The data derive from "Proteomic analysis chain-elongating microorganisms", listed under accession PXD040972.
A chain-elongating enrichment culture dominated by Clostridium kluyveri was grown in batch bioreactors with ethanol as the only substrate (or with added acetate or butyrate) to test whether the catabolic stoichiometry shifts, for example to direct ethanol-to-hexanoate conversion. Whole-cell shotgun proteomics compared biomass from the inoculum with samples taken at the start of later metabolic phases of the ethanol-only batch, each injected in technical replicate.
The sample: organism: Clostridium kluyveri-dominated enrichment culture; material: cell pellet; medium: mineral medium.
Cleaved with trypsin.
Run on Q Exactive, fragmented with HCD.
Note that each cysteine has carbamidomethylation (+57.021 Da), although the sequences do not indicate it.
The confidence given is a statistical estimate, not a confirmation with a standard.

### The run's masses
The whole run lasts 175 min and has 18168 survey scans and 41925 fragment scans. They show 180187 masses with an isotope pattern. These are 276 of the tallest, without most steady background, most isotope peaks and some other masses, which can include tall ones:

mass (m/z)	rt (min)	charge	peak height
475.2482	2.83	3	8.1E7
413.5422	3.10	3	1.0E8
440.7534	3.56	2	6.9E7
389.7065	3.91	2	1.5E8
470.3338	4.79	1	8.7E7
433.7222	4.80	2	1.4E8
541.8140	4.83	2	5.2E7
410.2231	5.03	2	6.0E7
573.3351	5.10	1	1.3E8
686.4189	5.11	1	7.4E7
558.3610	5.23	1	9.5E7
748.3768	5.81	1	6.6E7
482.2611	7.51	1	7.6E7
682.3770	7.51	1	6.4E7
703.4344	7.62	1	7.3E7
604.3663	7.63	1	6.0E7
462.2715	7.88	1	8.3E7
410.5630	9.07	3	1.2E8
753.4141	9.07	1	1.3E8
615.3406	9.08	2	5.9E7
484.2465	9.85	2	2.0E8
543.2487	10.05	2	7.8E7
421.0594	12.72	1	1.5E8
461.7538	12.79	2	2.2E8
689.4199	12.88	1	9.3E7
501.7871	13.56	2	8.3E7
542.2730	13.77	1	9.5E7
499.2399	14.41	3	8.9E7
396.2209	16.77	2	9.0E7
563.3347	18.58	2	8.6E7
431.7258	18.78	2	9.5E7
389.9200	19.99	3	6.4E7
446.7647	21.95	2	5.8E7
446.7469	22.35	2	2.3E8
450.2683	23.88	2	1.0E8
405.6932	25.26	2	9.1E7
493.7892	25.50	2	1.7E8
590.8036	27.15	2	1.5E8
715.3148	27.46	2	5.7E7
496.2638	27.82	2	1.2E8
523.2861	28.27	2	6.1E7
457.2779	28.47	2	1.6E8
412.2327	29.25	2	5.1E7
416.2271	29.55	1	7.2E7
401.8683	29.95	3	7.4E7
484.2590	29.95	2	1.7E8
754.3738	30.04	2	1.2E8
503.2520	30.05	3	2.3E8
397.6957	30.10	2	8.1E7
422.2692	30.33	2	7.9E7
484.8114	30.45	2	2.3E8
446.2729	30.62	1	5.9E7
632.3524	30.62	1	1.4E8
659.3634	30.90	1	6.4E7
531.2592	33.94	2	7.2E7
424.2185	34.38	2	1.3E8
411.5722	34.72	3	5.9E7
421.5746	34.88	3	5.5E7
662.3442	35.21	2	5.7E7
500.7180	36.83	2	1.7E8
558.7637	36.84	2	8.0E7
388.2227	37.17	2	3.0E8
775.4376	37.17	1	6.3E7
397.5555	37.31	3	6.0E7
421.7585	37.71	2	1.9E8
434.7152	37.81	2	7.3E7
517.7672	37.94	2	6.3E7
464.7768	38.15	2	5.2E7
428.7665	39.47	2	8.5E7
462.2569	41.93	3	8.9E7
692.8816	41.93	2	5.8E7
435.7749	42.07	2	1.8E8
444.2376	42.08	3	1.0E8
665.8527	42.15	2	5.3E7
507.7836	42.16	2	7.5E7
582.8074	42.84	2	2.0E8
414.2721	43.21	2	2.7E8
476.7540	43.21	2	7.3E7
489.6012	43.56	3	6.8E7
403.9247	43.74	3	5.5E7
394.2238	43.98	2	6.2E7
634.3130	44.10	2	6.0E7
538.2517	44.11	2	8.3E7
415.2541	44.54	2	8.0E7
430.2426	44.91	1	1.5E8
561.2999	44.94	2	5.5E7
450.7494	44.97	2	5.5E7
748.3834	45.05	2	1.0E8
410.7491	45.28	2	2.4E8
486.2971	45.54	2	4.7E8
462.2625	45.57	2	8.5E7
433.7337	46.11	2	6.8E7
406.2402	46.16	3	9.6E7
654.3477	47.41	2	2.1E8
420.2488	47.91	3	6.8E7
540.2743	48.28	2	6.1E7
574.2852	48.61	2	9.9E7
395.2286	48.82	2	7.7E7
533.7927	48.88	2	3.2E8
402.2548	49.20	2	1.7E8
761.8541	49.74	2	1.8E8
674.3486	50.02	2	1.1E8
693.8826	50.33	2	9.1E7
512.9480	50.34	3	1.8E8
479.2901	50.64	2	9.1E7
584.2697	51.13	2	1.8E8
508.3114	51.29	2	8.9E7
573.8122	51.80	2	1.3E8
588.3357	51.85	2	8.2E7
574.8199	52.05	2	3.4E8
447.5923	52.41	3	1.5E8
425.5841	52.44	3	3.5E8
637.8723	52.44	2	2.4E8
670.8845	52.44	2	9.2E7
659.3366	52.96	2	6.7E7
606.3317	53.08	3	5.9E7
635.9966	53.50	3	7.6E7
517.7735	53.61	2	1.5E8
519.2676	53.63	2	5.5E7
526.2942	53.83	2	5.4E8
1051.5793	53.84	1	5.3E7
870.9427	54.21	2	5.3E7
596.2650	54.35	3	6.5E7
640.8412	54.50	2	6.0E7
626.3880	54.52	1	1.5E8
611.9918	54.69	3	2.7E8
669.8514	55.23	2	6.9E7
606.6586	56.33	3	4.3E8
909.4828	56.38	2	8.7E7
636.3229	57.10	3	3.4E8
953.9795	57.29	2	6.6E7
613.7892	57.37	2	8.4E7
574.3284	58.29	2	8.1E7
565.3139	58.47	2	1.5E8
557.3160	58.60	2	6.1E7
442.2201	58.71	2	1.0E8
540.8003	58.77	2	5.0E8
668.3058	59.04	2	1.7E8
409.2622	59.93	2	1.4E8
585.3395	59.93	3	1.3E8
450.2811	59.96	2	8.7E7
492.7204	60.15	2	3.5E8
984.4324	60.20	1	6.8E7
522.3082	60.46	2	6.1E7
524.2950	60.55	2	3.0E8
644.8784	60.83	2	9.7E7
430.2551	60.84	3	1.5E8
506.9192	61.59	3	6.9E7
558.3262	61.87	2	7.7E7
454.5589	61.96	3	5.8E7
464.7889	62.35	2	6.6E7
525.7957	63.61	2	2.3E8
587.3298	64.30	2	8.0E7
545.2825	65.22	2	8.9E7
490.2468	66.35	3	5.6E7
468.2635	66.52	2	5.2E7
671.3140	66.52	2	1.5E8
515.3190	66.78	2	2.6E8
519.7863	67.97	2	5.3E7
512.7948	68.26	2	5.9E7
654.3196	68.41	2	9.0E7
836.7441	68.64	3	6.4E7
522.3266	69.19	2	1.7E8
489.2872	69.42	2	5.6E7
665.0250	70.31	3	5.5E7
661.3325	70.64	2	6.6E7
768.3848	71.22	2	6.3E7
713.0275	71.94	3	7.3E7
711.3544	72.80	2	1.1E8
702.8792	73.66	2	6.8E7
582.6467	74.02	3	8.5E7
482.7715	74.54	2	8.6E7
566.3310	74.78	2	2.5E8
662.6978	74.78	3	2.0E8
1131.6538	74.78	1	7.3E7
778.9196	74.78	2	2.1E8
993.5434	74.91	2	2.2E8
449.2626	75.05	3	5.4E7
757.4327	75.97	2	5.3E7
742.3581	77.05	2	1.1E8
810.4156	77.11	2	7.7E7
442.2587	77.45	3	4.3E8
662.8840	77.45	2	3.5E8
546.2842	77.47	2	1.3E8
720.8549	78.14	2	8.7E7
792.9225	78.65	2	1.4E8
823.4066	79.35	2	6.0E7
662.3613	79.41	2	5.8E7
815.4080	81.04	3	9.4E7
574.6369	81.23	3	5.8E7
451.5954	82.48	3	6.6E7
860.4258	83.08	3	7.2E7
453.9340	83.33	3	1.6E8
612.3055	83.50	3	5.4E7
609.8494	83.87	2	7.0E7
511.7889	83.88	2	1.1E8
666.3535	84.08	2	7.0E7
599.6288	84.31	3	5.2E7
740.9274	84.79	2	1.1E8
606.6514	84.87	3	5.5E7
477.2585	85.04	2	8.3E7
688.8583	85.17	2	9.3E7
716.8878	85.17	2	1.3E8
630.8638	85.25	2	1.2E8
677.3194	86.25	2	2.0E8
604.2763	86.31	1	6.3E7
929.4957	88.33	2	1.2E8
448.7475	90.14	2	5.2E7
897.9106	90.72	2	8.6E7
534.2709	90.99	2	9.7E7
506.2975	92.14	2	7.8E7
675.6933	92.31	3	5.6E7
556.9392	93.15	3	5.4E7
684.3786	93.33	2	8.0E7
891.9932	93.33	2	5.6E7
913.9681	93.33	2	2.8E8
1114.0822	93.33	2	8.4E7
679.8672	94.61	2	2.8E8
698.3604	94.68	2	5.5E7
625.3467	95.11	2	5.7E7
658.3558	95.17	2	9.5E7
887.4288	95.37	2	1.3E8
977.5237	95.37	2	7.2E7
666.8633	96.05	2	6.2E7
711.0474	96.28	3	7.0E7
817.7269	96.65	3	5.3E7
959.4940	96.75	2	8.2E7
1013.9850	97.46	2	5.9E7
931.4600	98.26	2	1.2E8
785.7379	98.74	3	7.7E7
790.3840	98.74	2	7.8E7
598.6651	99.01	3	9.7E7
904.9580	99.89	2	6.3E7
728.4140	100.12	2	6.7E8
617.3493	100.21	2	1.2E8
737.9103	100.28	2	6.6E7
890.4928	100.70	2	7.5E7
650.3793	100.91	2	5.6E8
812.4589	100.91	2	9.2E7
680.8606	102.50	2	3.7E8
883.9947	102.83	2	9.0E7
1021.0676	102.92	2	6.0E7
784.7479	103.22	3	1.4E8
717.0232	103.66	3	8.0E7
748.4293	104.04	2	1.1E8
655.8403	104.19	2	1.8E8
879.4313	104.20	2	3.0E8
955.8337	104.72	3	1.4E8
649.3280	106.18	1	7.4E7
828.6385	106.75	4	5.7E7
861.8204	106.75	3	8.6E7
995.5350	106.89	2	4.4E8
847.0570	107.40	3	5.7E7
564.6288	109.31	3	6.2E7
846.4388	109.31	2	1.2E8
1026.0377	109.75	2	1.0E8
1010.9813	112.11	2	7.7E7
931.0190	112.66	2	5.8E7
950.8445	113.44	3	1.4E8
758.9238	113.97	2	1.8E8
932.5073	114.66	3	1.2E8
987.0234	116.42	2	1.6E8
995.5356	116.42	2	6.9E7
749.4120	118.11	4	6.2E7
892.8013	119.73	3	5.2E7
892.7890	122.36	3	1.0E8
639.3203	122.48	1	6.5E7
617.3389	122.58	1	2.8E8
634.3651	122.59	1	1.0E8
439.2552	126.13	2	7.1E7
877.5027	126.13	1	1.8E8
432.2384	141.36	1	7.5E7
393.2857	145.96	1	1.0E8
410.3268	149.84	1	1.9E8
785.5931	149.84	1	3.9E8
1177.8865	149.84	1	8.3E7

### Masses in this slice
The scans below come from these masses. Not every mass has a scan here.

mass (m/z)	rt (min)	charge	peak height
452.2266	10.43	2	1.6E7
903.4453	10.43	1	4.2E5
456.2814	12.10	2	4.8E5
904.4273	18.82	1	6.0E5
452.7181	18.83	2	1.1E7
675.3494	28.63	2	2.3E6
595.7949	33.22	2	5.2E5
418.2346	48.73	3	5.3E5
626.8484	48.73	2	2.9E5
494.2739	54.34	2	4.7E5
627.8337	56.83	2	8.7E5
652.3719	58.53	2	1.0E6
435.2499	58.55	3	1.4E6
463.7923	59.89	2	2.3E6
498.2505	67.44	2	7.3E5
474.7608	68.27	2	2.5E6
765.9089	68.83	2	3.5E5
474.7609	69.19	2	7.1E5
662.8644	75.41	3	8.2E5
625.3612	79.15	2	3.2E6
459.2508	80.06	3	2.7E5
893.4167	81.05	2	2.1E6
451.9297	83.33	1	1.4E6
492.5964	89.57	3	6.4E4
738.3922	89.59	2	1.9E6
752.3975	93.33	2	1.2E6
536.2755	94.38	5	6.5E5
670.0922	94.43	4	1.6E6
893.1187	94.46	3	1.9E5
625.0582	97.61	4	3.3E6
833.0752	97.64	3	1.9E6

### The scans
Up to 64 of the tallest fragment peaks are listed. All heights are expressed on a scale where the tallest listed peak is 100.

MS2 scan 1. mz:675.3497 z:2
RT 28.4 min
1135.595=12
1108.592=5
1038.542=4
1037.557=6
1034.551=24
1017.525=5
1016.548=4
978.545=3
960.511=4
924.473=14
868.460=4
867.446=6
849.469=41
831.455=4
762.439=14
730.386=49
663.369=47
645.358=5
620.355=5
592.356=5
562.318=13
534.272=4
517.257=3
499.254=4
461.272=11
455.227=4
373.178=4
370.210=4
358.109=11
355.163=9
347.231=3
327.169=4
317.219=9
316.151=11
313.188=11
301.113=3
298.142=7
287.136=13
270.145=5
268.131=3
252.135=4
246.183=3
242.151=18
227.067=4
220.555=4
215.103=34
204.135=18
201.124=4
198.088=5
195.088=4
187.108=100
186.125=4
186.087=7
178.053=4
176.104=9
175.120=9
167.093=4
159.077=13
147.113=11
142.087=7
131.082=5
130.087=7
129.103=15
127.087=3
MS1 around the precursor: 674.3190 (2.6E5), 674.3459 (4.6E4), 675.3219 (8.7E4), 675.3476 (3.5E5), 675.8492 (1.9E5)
Peptide: DVTGQSVTTGGTVK
Estimated confidence: high, 99%
Assignments:
y1	147.11
y2	246.18
y3	347.23
y5	461.27
y6	562.32
y7	663.37
y8	762.44
y9	849.47
y11	1034.55
y12	1135.60
b2	215.10
b3	316.15
b4	373.18
y1-18	129.10
y1-17	130.09
y7-18	645.36
y9-18	831.46
y10-17	960.51
y11-18	1016.55
y11-17	1017.53
b3-18	298.14
b4-18	355.16
a2	187.11
int TG-28	131.08
int TG	159.08
int GQ	186.09
int VT	201.12
int TGQ	287.14

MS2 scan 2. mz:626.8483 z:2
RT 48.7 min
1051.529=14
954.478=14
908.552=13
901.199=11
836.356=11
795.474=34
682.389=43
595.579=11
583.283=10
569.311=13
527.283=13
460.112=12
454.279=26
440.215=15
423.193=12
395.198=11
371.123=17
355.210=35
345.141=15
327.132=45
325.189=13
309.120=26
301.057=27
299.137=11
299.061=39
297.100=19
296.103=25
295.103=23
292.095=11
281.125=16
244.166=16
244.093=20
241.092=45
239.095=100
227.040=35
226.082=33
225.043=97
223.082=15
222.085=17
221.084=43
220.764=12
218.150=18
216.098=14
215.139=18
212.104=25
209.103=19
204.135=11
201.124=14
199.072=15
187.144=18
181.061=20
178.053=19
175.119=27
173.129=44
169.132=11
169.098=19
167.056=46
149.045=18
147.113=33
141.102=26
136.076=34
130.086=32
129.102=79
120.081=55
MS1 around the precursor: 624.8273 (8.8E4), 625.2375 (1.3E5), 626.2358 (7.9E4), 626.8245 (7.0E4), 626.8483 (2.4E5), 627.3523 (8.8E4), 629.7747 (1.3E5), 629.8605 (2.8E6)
Peptide: ENTLILDVHAK
Estimated confidence: high, 99%
Assignments:
y1	147.11
y2	218.15
y3	355.21
y4	454.28
y5	569.31
y6	682.39
y7	795.47
y8	908.55
b2	244.09
b3	345.14
y1-18	129.10
y1-17	130.09
y2-17	201.12
b2-18	226.08
b3-18	327.13
b4-18	440.22
a2	216.10

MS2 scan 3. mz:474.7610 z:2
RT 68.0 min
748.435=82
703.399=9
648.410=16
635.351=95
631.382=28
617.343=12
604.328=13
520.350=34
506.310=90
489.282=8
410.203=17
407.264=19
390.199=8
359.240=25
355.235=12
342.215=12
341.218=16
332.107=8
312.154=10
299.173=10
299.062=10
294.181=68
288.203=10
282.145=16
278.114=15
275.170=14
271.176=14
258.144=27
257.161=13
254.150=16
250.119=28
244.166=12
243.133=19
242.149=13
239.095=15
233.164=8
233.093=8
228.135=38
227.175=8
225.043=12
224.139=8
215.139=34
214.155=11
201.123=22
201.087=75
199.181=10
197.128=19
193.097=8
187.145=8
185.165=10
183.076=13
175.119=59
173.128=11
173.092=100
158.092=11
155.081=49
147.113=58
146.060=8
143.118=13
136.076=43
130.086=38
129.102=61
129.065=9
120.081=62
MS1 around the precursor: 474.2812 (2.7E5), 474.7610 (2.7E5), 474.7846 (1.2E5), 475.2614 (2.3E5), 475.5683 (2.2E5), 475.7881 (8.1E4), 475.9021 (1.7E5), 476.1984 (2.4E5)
Peptide: AEIEFALR
Estimated confidence: high, 99%
Assignments:
y1	175.12
y2	288.20
y3	359.24
y4	506.31
y5	635.35
y6	748.44
b2	201.09
y1-17	158.09
y2-17	271.18
y3-17	342.22
y4-17	489.28
y5-18	617.34
b2-18	183.08
a2	173.09
int EI-28	215.14
int EI	243.13
int IEF	390.20
immonium F	120.08

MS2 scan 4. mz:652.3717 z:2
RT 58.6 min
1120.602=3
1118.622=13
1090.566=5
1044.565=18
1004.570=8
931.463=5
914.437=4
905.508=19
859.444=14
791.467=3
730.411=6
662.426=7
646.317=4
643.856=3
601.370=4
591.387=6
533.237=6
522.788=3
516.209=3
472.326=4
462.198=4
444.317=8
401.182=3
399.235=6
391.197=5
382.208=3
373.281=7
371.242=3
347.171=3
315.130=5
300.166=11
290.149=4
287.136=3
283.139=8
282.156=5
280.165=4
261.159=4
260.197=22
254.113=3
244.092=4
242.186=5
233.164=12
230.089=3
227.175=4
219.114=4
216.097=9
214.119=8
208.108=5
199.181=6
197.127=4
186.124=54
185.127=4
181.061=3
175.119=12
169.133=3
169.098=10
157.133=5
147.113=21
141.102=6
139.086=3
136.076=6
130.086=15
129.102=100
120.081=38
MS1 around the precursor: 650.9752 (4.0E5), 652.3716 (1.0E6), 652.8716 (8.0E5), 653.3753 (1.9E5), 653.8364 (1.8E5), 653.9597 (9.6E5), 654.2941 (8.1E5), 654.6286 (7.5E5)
Peptide: GKNVNEAFAILK
Estimated confidence: high, 99%
Assignments:
y1	147.11
y2	260.20
y3	373.28
y4	444.32
y5	591.39
y6	662.43
y7	791.47
y8	905.51
y9	1004.57
y10	1118.62
b2	186.12
b3	300.17
b4	399.24
b9	931.46
y1-18	129.10
y1-17	130.09
y2-18	242.19
b2-17	169.10
b3-18	282.16
b3-17	283.14
b4-17	382.21
b9-17	914.44
a4	371.24
precursor-17(2+)	643.86
int AI-28	157.13
int AI	185.13
int IL-28	199.18
int NV	214.12
int NE-28	216.10
int AF	219.11
int IL	227.18
int NE	244.09
int AFA	290.15
int NEA	315.13
int NEAF	462.20
immonium F	120.08

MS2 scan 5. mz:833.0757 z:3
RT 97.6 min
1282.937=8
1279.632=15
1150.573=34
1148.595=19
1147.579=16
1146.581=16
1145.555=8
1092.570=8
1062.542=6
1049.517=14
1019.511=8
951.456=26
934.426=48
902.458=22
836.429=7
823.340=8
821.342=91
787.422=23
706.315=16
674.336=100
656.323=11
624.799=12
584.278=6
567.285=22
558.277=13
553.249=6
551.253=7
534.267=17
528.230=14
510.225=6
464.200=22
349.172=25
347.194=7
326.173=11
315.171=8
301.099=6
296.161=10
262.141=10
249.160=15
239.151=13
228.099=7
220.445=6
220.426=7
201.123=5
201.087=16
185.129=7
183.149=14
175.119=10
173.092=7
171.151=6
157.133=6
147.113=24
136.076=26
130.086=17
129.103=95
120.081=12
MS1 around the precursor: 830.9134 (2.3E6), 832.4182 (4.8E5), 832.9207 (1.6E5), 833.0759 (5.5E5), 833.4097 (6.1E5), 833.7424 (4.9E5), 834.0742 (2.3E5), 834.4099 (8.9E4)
Peptide: VRYDGDDLKADVTFDLPIDSDK
Estimated confidence: high, 99%
Assignments:
y1	147.11
y2	262.14
y3	349.17
y4	464.20
y6	674.34
y7	787.42
y8	902.46
y9	1049.52
y10	1150.57
b4	534.27
b6	706.32
b7	821.34
b8	934.43
b10(2+)	567.29
b11(2+)	624.80
y1-18	129.10
y1-17	130.09
y6-18	656.32
b2-17	239.15
b2-17(2+)	120.08
b10-18(2+)	558.28
int VT	201.12
int DLP	326.17
int PIDSD	528.23
immonium Y	136.08

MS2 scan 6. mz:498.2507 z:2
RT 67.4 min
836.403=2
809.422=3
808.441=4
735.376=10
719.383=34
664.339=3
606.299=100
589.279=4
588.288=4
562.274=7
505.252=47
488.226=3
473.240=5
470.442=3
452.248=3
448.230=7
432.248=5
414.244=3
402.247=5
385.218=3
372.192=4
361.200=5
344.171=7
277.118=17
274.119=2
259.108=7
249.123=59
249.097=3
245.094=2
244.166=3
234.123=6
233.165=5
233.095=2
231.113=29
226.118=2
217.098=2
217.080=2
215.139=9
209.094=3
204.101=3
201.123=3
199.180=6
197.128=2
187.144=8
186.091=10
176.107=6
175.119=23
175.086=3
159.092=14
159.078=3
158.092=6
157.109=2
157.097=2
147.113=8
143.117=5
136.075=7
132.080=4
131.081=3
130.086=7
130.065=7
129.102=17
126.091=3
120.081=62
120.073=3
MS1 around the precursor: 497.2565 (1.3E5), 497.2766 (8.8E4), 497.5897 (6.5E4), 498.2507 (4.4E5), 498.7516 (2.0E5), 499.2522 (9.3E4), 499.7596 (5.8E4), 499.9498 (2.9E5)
Peptide: EFITGSWR
Estimated confidence: high, 99%
Assignments:
y1	175.12
y2	361.20
y3	448.23
y4	505.25
y5	606.30
y6	719.38
b2	277.12
y1-18	157.11
y1-17	158.09
y2-17	344.17
y4-17	488.23
y5-18	588.29
y5-17	589.28
b2-18	259.11
b3-18	372.19
b4-18	473.24
a2	249.12
int TG-28	131.08
int TG	159.08
int IT-28	187.14
int IT-18	197.13
int IT	215.14
int SW	274.12
immonium F	120.08
immonium W	159.09

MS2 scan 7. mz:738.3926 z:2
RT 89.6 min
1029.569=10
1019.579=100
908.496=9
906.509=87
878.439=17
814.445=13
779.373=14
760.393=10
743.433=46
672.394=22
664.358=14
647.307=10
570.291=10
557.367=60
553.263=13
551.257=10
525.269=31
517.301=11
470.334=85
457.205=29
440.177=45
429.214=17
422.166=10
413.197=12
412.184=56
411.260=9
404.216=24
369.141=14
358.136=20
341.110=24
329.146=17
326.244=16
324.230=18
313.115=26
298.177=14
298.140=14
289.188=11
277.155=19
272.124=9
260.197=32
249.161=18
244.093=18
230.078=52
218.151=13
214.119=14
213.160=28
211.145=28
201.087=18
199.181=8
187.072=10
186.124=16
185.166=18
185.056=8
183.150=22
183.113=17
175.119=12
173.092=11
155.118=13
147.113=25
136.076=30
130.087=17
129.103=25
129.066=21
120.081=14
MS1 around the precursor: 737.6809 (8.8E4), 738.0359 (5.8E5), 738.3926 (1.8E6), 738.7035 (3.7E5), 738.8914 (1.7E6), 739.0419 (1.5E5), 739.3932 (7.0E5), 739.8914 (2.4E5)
Peptide: GADNVLYADSPLLK
Estimated confidence: high, 99%
Assignments:
y1	147.11
y2	260.20
y4	470.33
y5	557.37
y6	672.39
y7	743.43
y9	1019.58
b2	129.07
b3	244.09
b4	358.14
b5	457.21
b6	570.29
y1-18	129.10
y1-17	130.09
b4-17	341.11
b5-17	440.18
b6-17	553.26
int PL-28	183.15
int VL-28	185.17
int NV-28	186.12
int AD	187.07
int PL	211.15
int VL	213.16
int NV	214.12
int DN	230.08
int LY-28	249.16
int LY	277.16
int SPL	298.18
int PLL	324.23
int DNV	329.15
int SPLL	411.26
immonium Y	136.08

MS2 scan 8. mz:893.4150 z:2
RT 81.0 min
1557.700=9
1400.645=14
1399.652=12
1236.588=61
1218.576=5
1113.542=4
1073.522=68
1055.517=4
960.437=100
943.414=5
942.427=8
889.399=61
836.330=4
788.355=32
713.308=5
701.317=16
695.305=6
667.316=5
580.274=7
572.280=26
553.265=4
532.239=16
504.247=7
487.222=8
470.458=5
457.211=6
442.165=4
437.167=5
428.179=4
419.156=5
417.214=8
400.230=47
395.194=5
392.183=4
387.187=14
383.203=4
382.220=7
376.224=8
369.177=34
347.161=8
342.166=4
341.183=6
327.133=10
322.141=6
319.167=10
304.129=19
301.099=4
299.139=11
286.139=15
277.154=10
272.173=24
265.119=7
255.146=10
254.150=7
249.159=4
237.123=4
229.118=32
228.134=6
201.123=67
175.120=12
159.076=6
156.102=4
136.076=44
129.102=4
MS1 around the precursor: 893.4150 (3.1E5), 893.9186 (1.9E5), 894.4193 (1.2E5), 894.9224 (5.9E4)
Peptide: DIGTYYLATSEGDQPR
Estimated confidence: high, 99%
Assignments:
y1	175.12
y2	272.17
y3	400.23
y5	572.28
y6	701.32
y7	788.36
y8	889.40
y9	960.44
y10	1073.52
y11	1236.59
y12	1399.65
y14	1557.70
b2	229.12
b3	286.14
b4	387.19
b6	713.31
y2-17	255.15
y3-18	382.22
y3-17	383.20
y9-18	942.43
y9-17	943.41
y10-18	1055.52
y11-18	1218.58
b4-18	369.18
b5-18	532.24
b6-18	695.31
a2	201.12
int GT	159.08
int TY-28	237.12
int YL-28	249.16
int TY	265.12
int YL	277.15
int YY-28	299.14
int GTY-18	304.13
int GTY	322.14
int YY	327.13
int TYY	428.18
immonium Y	136.08
y12 M+1	1400.65

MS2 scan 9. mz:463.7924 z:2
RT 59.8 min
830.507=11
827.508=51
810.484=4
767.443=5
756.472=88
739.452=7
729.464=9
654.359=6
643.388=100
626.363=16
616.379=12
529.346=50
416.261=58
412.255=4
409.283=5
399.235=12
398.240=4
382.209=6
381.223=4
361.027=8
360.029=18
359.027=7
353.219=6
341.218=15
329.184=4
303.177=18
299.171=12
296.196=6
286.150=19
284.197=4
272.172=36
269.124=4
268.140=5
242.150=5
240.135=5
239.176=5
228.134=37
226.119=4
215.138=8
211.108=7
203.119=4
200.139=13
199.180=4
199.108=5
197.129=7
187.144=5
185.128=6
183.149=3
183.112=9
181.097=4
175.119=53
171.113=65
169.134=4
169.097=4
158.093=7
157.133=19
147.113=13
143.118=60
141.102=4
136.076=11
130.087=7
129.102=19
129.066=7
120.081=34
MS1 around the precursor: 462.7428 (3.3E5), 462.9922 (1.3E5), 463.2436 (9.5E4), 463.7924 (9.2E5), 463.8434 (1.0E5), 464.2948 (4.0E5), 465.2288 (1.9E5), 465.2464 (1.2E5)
Peptide: VALNILQR
Estimated confidence: high, 99%
Assignments:
y1	175.12
y2	303.18
y3	416.26
y4	529.35
y5	643.39
y6	756.47
y7	827.51
b2	171.11
b3	284.20
b4	398.24
y1-17	158.09
y2-17	286.15
y3-17	399.24
y5-17	626.36
y6-17	739.45
y7-17	810.48
a2	143.12
int AL-28	157.13
int AL	185.13
int LN-28	200.14
int LN	228.13
int LQ	242.15
int ALN	299.17
int LNI	341.22
int ALNI	412.26

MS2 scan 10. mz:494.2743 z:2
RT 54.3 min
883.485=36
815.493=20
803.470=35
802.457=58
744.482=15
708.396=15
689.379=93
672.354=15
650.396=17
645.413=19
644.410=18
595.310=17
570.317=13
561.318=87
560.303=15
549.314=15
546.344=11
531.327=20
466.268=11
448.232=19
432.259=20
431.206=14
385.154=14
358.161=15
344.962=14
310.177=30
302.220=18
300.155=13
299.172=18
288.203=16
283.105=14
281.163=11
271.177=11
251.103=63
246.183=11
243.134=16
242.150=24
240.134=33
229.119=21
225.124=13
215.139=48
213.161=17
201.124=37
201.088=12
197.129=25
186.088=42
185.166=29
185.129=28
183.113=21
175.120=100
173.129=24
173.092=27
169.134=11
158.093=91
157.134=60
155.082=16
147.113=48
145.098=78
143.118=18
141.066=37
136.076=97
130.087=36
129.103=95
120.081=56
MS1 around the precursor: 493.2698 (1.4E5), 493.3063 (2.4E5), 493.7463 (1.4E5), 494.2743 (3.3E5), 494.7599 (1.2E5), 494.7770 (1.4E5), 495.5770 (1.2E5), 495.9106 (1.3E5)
Peptide: NALQLCIR
Estimated confidence: high, 99%
Assignments:
y1	175.12
y2	288.20
y3	448.23
y4	561.32
y4(2+)	281.16
y5	689.38
y6	802.46
b2	186.09
b3	299.17
y3-17	431.21
y5-17	672.35
a2	158.09
a3	271.18

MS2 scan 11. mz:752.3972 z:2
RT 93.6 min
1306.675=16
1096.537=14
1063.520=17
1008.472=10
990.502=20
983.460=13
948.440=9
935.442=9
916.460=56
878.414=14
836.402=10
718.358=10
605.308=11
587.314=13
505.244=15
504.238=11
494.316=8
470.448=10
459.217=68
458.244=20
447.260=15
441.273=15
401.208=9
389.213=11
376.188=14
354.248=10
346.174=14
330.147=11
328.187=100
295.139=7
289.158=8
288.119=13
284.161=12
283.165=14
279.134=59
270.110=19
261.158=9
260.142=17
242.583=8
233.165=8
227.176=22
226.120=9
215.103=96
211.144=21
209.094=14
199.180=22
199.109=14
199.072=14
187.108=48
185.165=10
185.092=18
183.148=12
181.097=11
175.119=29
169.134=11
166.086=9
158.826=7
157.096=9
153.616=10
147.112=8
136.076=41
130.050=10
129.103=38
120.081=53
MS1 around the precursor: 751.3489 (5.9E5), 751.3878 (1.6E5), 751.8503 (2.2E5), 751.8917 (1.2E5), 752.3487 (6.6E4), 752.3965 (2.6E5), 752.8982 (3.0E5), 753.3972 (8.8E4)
Peptide: DVILFPTMKPSQQ
Estimated confidence: high, 99%
Assignments:
y4	459.22
y5	587.31
y6	718.36
y8	916.46
y9	1063.52
b2	215.10
b3	328.19
b4	441.27
y1-17	130.05
a2	187.11
int PTM	330.15
int FPT	346.17
int PTMK	458.24
immonium F	120.08

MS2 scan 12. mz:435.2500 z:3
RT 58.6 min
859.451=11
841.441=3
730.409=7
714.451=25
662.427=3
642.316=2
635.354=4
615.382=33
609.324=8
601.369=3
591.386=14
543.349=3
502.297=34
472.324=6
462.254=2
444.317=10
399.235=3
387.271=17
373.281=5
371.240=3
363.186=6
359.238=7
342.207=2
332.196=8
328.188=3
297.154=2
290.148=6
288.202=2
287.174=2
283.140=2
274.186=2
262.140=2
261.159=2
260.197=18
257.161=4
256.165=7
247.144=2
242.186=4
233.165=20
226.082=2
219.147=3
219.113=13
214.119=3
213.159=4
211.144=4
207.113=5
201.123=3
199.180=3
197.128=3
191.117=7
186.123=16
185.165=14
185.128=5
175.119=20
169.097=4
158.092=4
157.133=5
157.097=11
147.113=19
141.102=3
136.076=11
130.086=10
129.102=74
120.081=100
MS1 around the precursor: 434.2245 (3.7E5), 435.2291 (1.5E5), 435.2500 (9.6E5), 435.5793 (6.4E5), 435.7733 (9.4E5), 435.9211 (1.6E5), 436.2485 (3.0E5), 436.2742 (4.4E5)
Same neutral mass as scan 4, at another charge and at about the same time. The peaks in common include that scan's b2, b4, y1, y2, y3, y4, y5 and y6.
Peptide: GKNVNEAFAILK
Estimated confidence: high, 99%
Assignments:
y1	147.11
y2	260.20
y3	373.28
y4	444.32
y5	591.39
y6	662.43
b2	186.12
b4	399.24
b6	642.32
y1-18	129.10
y1-17	130.09
y2-18	242.19
b2-17	169.10
b3-17	283.14
b4-18(2+)	191.12
a4	371.24
int AFA	290.15
int FAI	332.20
immonium F	120.08

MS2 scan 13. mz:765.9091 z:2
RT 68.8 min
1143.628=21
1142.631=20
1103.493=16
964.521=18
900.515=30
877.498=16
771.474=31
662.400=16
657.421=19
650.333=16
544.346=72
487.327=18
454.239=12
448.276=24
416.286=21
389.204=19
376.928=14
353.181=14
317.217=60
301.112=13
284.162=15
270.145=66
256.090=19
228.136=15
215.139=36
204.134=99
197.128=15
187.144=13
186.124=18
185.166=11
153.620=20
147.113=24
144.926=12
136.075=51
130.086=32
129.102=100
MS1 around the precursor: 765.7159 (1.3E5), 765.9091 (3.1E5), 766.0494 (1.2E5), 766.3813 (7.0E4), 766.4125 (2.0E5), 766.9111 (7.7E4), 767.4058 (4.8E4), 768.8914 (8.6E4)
Peptide: SSLTNQENIGAVIGK
Estimated confidence: high, 99%
Assignments:
y1	147.11
y2	204.13
y3	317.22
y4	416.29
y5	487.33
y6	544.35
y7	657.42
y8	771.47
y9	900.52
y11	1142.63
b4	389.20
y1-18	129.10
y1-17	130.09
y2-18	186.12
b3-18	270.15
int LT-28	187.14
int LT-18	197.13
int LT	215.14
int NI	228.14
y11 M+1	1143.63

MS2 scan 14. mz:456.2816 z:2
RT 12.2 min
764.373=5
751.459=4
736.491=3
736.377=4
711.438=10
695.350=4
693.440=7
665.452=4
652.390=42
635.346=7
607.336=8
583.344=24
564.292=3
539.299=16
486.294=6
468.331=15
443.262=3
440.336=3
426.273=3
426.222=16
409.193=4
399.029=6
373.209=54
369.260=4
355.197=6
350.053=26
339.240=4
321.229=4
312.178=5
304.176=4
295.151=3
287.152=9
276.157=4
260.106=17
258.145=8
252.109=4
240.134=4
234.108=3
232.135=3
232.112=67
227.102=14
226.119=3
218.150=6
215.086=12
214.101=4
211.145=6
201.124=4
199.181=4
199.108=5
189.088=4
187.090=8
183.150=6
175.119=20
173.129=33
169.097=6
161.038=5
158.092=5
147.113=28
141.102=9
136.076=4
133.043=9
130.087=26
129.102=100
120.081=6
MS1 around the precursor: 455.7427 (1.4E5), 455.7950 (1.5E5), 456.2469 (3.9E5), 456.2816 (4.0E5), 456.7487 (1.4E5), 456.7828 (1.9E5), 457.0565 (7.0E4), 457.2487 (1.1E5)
Peptide: SLKPLPEK
Estimated confidence: high, 99%
Assignments:
y1	147.11
y2	276.16
y3	373.21
y4	486.29
y5	583.34
y6	711.44
b2	201.12
b4	426.27
y1-18	129.10
y1-17	130.09
y2-18	258.15
y3-18	355.20
y6-18	693.44
a2	173.13
int LKP	339.24

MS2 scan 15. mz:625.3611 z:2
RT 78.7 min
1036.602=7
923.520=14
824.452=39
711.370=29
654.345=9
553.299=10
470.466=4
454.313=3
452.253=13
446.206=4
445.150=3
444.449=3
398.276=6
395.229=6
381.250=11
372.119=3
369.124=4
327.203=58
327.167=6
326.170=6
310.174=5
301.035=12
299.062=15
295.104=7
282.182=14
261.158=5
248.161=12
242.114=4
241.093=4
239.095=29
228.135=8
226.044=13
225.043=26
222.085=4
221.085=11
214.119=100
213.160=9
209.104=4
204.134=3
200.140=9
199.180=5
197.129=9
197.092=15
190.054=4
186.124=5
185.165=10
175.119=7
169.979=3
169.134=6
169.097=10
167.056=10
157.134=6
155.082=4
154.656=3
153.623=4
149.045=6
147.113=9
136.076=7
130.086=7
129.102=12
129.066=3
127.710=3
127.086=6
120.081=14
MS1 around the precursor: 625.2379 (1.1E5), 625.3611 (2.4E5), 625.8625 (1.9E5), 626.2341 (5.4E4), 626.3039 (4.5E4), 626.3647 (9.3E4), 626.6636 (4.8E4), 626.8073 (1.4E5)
Peptide: VNLVIGTTGFTK
Estimated confidence: high, 99%
Assignments:
y1	147.11
y2	248.16
y3	395.23
y4	452.25
y5	553.30
y6	654.35
y7	711.37
y8	824.45
y9	923.52
y10	1036.60
b2	214.12
b3	327.20
y1-18	129.10
y1-17	130.09
b2-17	197.09
b3-17	310.17
a2	186.12
int LV-28	185.17
int NL-28	200.14
int LV	213.16
int NL	228.14
immonium F	120.08

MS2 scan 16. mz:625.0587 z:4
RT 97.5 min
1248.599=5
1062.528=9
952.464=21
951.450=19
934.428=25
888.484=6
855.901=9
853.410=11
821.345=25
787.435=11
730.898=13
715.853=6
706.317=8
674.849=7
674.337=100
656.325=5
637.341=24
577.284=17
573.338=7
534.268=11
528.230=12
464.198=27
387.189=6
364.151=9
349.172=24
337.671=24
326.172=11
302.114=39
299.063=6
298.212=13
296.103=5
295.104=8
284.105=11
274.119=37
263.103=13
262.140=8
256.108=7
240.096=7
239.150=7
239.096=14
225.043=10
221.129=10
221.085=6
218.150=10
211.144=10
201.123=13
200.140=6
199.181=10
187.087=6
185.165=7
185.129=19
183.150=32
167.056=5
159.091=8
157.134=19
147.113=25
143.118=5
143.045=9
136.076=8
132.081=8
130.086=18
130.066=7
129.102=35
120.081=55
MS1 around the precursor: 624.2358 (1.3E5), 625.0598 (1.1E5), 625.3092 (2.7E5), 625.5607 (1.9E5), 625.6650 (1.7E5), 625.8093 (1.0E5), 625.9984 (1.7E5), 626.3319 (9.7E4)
Same neutral mass as scan 5, in a different charge state and at about the same time. The peaks in common include scan 5's b6, b7, b8, y1, y2, y3, y4 and y6.
Peptide: VRYDGDDLKADVTFDLPIDSDK
Estimated confidence: high, 99%
Assignments:
y1	147.11
y2	262.14
y3	349.17
y4	464.20
y5	577.28
y6	674.34
y6(2+)	337.67
b4	534.27
b6	706.32
b7	821.35
b8	934.43
b9	1062.53
b11	1248.60
b15(2+)	855.90
y1-18	129.10
y1-17	130.09
y6-18	656.33
b2-17	239.15
b2-17(2+)	120.08
b13-18(2+)	715.85
b17-17(2+)	952.46
int LP-28	183.15
int KA	200.14
int VT	201.12
int LP	211.14
int FD	263.10
int DLP	326.17
int TFD	364.15
int ADVT	387.19
int PIDSD	528.23
immonium Y	136.08

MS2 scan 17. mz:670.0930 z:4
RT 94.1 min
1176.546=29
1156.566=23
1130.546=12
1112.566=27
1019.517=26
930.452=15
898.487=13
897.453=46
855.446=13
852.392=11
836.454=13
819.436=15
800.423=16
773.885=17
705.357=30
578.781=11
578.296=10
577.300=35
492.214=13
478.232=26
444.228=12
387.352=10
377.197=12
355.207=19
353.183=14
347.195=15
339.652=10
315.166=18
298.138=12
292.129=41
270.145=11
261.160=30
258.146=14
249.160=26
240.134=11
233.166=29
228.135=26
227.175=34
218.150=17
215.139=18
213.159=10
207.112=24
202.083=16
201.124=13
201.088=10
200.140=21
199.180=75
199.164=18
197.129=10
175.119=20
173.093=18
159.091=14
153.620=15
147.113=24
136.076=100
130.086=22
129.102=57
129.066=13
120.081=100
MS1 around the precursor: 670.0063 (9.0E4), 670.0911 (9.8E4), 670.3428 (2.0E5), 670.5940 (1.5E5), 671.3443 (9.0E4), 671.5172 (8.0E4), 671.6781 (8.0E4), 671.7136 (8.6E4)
Peptide: KEGYVQISNIFLETAENEKEHAK
Estimated confidence: high, 99%
Assignments:
y1	147.11
y2	218.15
y3	355.21
y7	855.45
y10	1156.57
y10(2+)	578.78
y16(2+)	930.45
b2	258.15
b3	315.17
b4	478.23
b5	577.30
b6	705.36
b6(2+)	353.18
b9	1019.52
y1-18	129.10
y1-17	130.09
y2-18	200.14
y2-17	201.12
b2-18	240.13
b3-17	298.14
b7-18	800.42
b8-18(2+)	444.23
int TA	173.09
int AE	201.09
int SN	202.08
int VQ	228.14
int IF-28	233.17
int IF	261.16
immonium F	120.08
immonium Y	136.08

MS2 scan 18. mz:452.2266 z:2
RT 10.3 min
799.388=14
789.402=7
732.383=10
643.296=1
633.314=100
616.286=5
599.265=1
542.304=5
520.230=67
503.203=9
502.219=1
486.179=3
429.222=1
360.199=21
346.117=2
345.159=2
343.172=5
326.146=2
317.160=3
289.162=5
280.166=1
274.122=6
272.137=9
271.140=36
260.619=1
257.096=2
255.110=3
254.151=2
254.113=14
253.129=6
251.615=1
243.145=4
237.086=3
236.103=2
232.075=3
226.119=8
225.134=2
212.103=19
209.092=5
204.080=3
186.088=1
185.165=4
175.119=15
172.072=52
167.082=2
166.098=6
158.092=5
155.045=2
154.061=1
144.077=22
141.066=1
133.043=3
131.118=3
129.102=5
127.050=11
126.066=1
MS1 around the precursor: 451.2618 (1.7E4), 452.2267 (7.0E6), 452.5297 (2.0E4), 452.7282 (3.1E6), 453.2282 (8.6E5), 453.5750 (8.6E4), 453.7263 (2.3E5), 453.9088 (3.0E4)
Peptide: NGVICANR
Estimated confidence: high, 99%
Assignments:
y1	175.12
y2	289.16
y3	360.20
y4	520.23
y4(2+)	260.62
y5	633.31
y5(2+)	317.16
y6	732.38
y7	789.40
b2	172.07
b3	271.14
y1-17	158.09
y2-17	272.14
y3-17	343.17
y4-18	502.22
y4-17	503.20
y5-17	616.29
b2-18	154.06
b2-17	155.05
b3-18	253.13
b3-17	254.11
a2	144.08
a3	243.15
int AN	186.09
int CA-28	204.08
int CA	232.08
int IC	274.12
int ICA	345.16
int CAN	346.12
immonium C(cam)	133.04

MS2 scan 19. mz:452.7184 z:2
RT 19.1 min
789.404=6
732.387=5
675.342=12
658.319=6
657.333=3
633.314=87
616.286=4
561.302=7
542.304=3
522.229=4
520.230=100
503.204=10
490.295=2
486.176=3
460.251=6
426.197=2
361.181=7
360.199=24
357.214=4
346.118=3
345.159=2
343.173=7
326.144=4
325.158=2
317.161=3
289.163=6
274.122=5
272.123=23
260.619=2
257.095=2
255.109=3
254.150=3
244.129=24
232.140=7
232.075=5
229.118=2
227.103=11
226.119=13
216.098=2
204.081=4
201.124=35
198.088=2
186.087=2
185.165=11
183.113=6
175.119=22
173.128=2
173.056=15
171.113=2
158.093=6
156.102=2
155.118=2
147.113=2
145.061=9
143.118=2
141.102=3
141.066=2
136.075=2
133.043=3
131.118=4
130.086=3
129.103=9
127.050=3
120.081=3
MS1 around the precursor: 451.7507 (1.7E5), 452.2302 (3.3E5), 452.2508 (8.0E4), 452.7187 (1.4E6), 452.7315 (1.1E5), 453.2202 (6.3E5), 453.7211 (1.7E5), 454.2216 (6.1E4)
Compared with scan 18, the neutral mass is about 0.98 Da heavier. Shared peaks include scan 18's y2, y3, y4, y4(2+), y5, y5(2+), y6 and y7. Shifted by that mass: scan 18's b2 to 173.06, b3 to 272.12.
Peptide: N[Deamidated]GVICANR
Estimated confidence: high, 99%
Assignments:
y1	175.12
y2	289.16
y3	360.20
y4	520.23
y4(2+)	260.62
y5	633.31
y5(2+)	317.16
y6	732.39
y7	789.40
b2	173.06
b3	272.12
y1-17	158.09
y3-17	343.17
y4-17	503.20
a2	145.06
a3	244.13
int AN	186.09
int CA-28	204.08
int CA	232.08
int IC	274.12
int ICA	345.16
int CAN	346.12
immonium C(cam)	133.04

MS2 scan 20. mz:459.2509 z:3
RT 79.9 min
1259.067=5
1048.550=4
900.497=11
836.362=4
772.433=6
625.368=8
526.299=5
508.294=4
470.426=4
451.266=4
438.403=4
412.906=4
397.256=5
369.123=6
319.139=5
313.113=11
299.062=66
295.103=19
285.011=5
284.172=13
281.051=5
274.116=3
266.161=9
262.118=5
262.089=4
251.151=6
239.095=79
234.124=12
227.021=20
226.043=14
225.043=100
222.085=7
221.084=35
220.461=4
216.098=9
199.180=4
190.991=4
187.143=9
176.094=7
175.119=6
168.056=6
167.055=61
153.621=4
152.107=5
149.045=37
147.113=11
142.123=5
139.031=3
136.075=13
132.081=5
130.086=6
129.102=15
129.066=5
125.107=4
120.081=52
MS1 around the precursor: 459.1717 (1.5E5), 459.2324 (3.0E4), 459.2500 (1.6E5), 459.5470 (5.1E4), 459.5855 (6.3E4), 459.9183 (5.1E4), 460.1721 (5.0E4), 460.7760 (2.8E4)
Peptide: ITNFGAFVEIHK
Estimated confidence: high, 99%
Assignments:
y1	147.11
y2	284.17
y3	397.26
y4	526.30
y5	625.37
y6	772.43
y8	900.50
y1-18	129.10
y1-17	130.09
y2-18	266.16
y4-18	508.29
a2	187.14
immonium F	120.08

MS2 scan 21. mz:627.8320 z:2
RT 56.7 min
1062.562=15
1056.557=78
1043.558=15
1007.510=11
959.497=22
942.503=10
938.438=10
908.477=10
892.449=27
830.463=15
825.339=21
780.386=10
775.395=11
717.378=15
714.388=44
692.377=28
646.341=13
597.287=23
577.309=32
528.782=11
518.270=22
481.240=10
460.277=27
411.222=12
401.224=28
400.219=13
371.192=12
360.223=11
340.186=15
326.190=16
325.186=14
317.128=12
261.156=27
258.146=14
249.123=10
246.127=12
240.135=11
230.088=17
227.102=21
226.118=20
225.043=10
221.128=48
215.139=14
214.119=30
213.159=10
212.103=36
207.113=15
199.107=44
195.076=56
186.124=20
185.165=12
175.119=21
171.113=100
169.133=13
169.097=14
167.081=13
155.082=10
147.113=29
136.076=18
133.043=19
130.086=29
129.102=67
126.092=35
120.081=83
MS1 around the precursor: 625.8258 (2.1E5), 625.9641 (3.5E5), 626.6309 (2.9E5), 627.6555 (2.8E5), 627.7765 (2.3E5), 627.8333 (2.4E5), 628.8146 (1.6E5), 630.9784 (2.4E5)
Peptide: TPPELAADIAEK
Estimated confidence: high, 99%
Assignments:
y1	147.11
y4	460.28
y6	646.34
y7	717.38
y8	830.46
y9	959.50
y10	1056.56
y10(2+)	528.78
y11(2+)	577.31
b2	199.11
b9	908.48
y1-18	129.10
y1-17	130.09
y2-18	258.15
a2	171.11
int PEL	340.19
int LAAD	371.19
int PELA	411.22
int PELAAD	597.29

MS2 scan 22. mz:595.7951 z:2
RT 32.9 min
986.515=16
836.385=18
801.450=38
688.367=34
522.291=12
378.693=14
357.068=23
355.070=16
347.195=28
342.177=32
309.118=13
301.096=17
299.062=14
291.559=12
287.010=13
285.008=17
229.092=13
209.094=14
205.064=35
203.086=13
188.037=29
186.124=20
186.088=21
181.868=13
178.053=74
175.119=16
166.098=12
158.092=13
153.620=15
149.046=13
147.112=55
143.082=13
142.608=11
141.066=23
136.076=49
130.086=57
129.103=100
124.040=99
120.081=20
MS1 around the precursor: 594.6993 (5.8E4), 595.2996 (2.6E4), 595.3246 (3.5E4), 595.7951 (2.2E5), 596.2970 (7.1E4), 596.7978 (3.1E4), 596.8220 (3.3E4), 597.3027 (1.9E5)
Peptide: GM[Oxidation]NALNNLAEK
Estimated confidence: high, 99%
Assignments:
y1	147.11
y3	347.20
y6	688.37
y7	801.45
y9	986.52
b2	205.06
y1-18	129.10
y1-17	130.09
b2-64	141.07
b3-18	301.10
int LNN	342.18

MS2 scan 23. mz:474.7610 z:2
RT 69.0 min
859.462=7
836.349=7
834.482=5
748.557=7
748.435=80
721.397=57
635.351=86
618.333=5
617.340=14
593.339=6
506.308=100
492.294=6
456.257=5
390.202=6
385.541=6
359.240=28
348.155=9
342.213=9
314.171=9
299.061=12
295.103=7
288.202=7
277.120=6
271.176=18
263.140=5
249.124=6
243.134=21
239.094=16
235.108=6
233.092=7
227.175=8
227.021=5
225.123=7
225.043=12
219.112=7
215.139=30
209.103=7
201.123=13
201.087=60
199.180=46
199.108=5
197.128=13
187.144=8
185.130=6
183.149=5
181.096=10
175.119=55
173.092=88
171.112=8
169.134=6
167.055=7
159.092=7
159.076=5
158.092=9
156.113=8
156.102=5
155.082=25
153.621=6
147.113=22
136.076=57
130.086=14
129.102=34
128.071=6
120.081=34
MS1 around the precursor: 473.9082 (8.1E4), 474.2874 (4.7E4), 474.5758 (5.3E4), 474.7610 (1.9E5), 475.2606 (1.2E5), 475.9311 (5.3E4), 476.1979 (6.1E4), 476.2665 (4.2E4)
Same precursor as scan 3. Shared peaks include that scan's b2, y1, y2, y3, y4, y5 and y6.
Peptide: AEIEFALR
Estimated confidence: high, 99%
Assignments:
y1	175.12
y2	288.20
y3	359.24
y4	506.31
y5	635.35
y6	748.44
b2	201.09
b3	314.17
y1-17	158.09
y2-17	271.18
y3-17	342.21
y5-18	617.34
y7-18	859.46
a2	173.09
int AL	185.13
int EI-28	215.14
int FA	219.11
int EI-18	225.12
int EI	243.13
int EF-28	249.12
int EF	277.12
int EFA	348.16
int IEF	390.20
immonium F	120.08

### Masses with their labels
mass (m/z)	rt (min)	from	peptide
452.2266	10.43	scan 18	NGVICANR
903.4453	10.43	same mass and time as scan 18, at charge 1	NGVICANR
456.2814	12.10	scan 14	SLKPLPEK
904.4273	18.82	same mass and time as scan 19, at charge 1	N[Deamidated]GVICANR
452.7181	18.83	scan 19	N[Deamidated]GVICANR
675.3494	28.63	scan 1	DVTGQSVTTGGTVK
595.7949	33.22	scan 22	GM[Oxidation]NALNNLAEK
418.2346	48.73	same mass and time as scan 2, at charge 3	ENTLILDVHAK
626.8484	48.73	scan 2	ENTLILDVHAK
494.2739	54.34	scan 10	NALQLCIR
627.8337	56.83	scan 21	TPPELAADIAEK
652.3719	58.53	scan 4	GKNVNEAFAILK
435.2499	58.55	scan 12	GKNVNEAFAILK
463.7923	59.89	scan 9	VALNILQR
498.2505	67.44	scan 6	EFITGSWR
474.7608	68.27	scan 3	AEIEFALR
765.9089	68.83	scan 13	SSLTNQENIGAVIGK
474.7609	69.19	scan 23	AEIEFALR
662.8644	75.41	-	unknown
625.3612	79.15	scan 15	VNLVIGTTGFTK
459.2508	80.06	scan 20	ITNFGAFVEIHK
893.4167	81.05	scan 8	DIGTYYLATSEGDQPR
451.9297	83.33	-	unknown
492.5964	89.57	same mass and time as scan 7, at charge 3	GADNVLYADSPLLK
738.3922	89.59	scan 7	GADNVLYADSPLLK
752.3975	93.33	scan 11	DVILFPTMKPSQQ
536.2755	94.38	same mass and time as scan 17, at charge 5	KEGYVQISNIFLETAENEKEHAK
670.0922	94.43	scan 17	KEGYVQISNIFLETAENEKEHAK
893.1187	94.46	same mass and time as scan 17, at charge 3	KEGYVQISNIFLETAENEKEHAK
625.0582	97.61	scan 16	VRYDGDDLKADVTFDLPIDSDK
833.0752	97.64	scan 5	VRYDGDDLKADVTFDLPIDSDK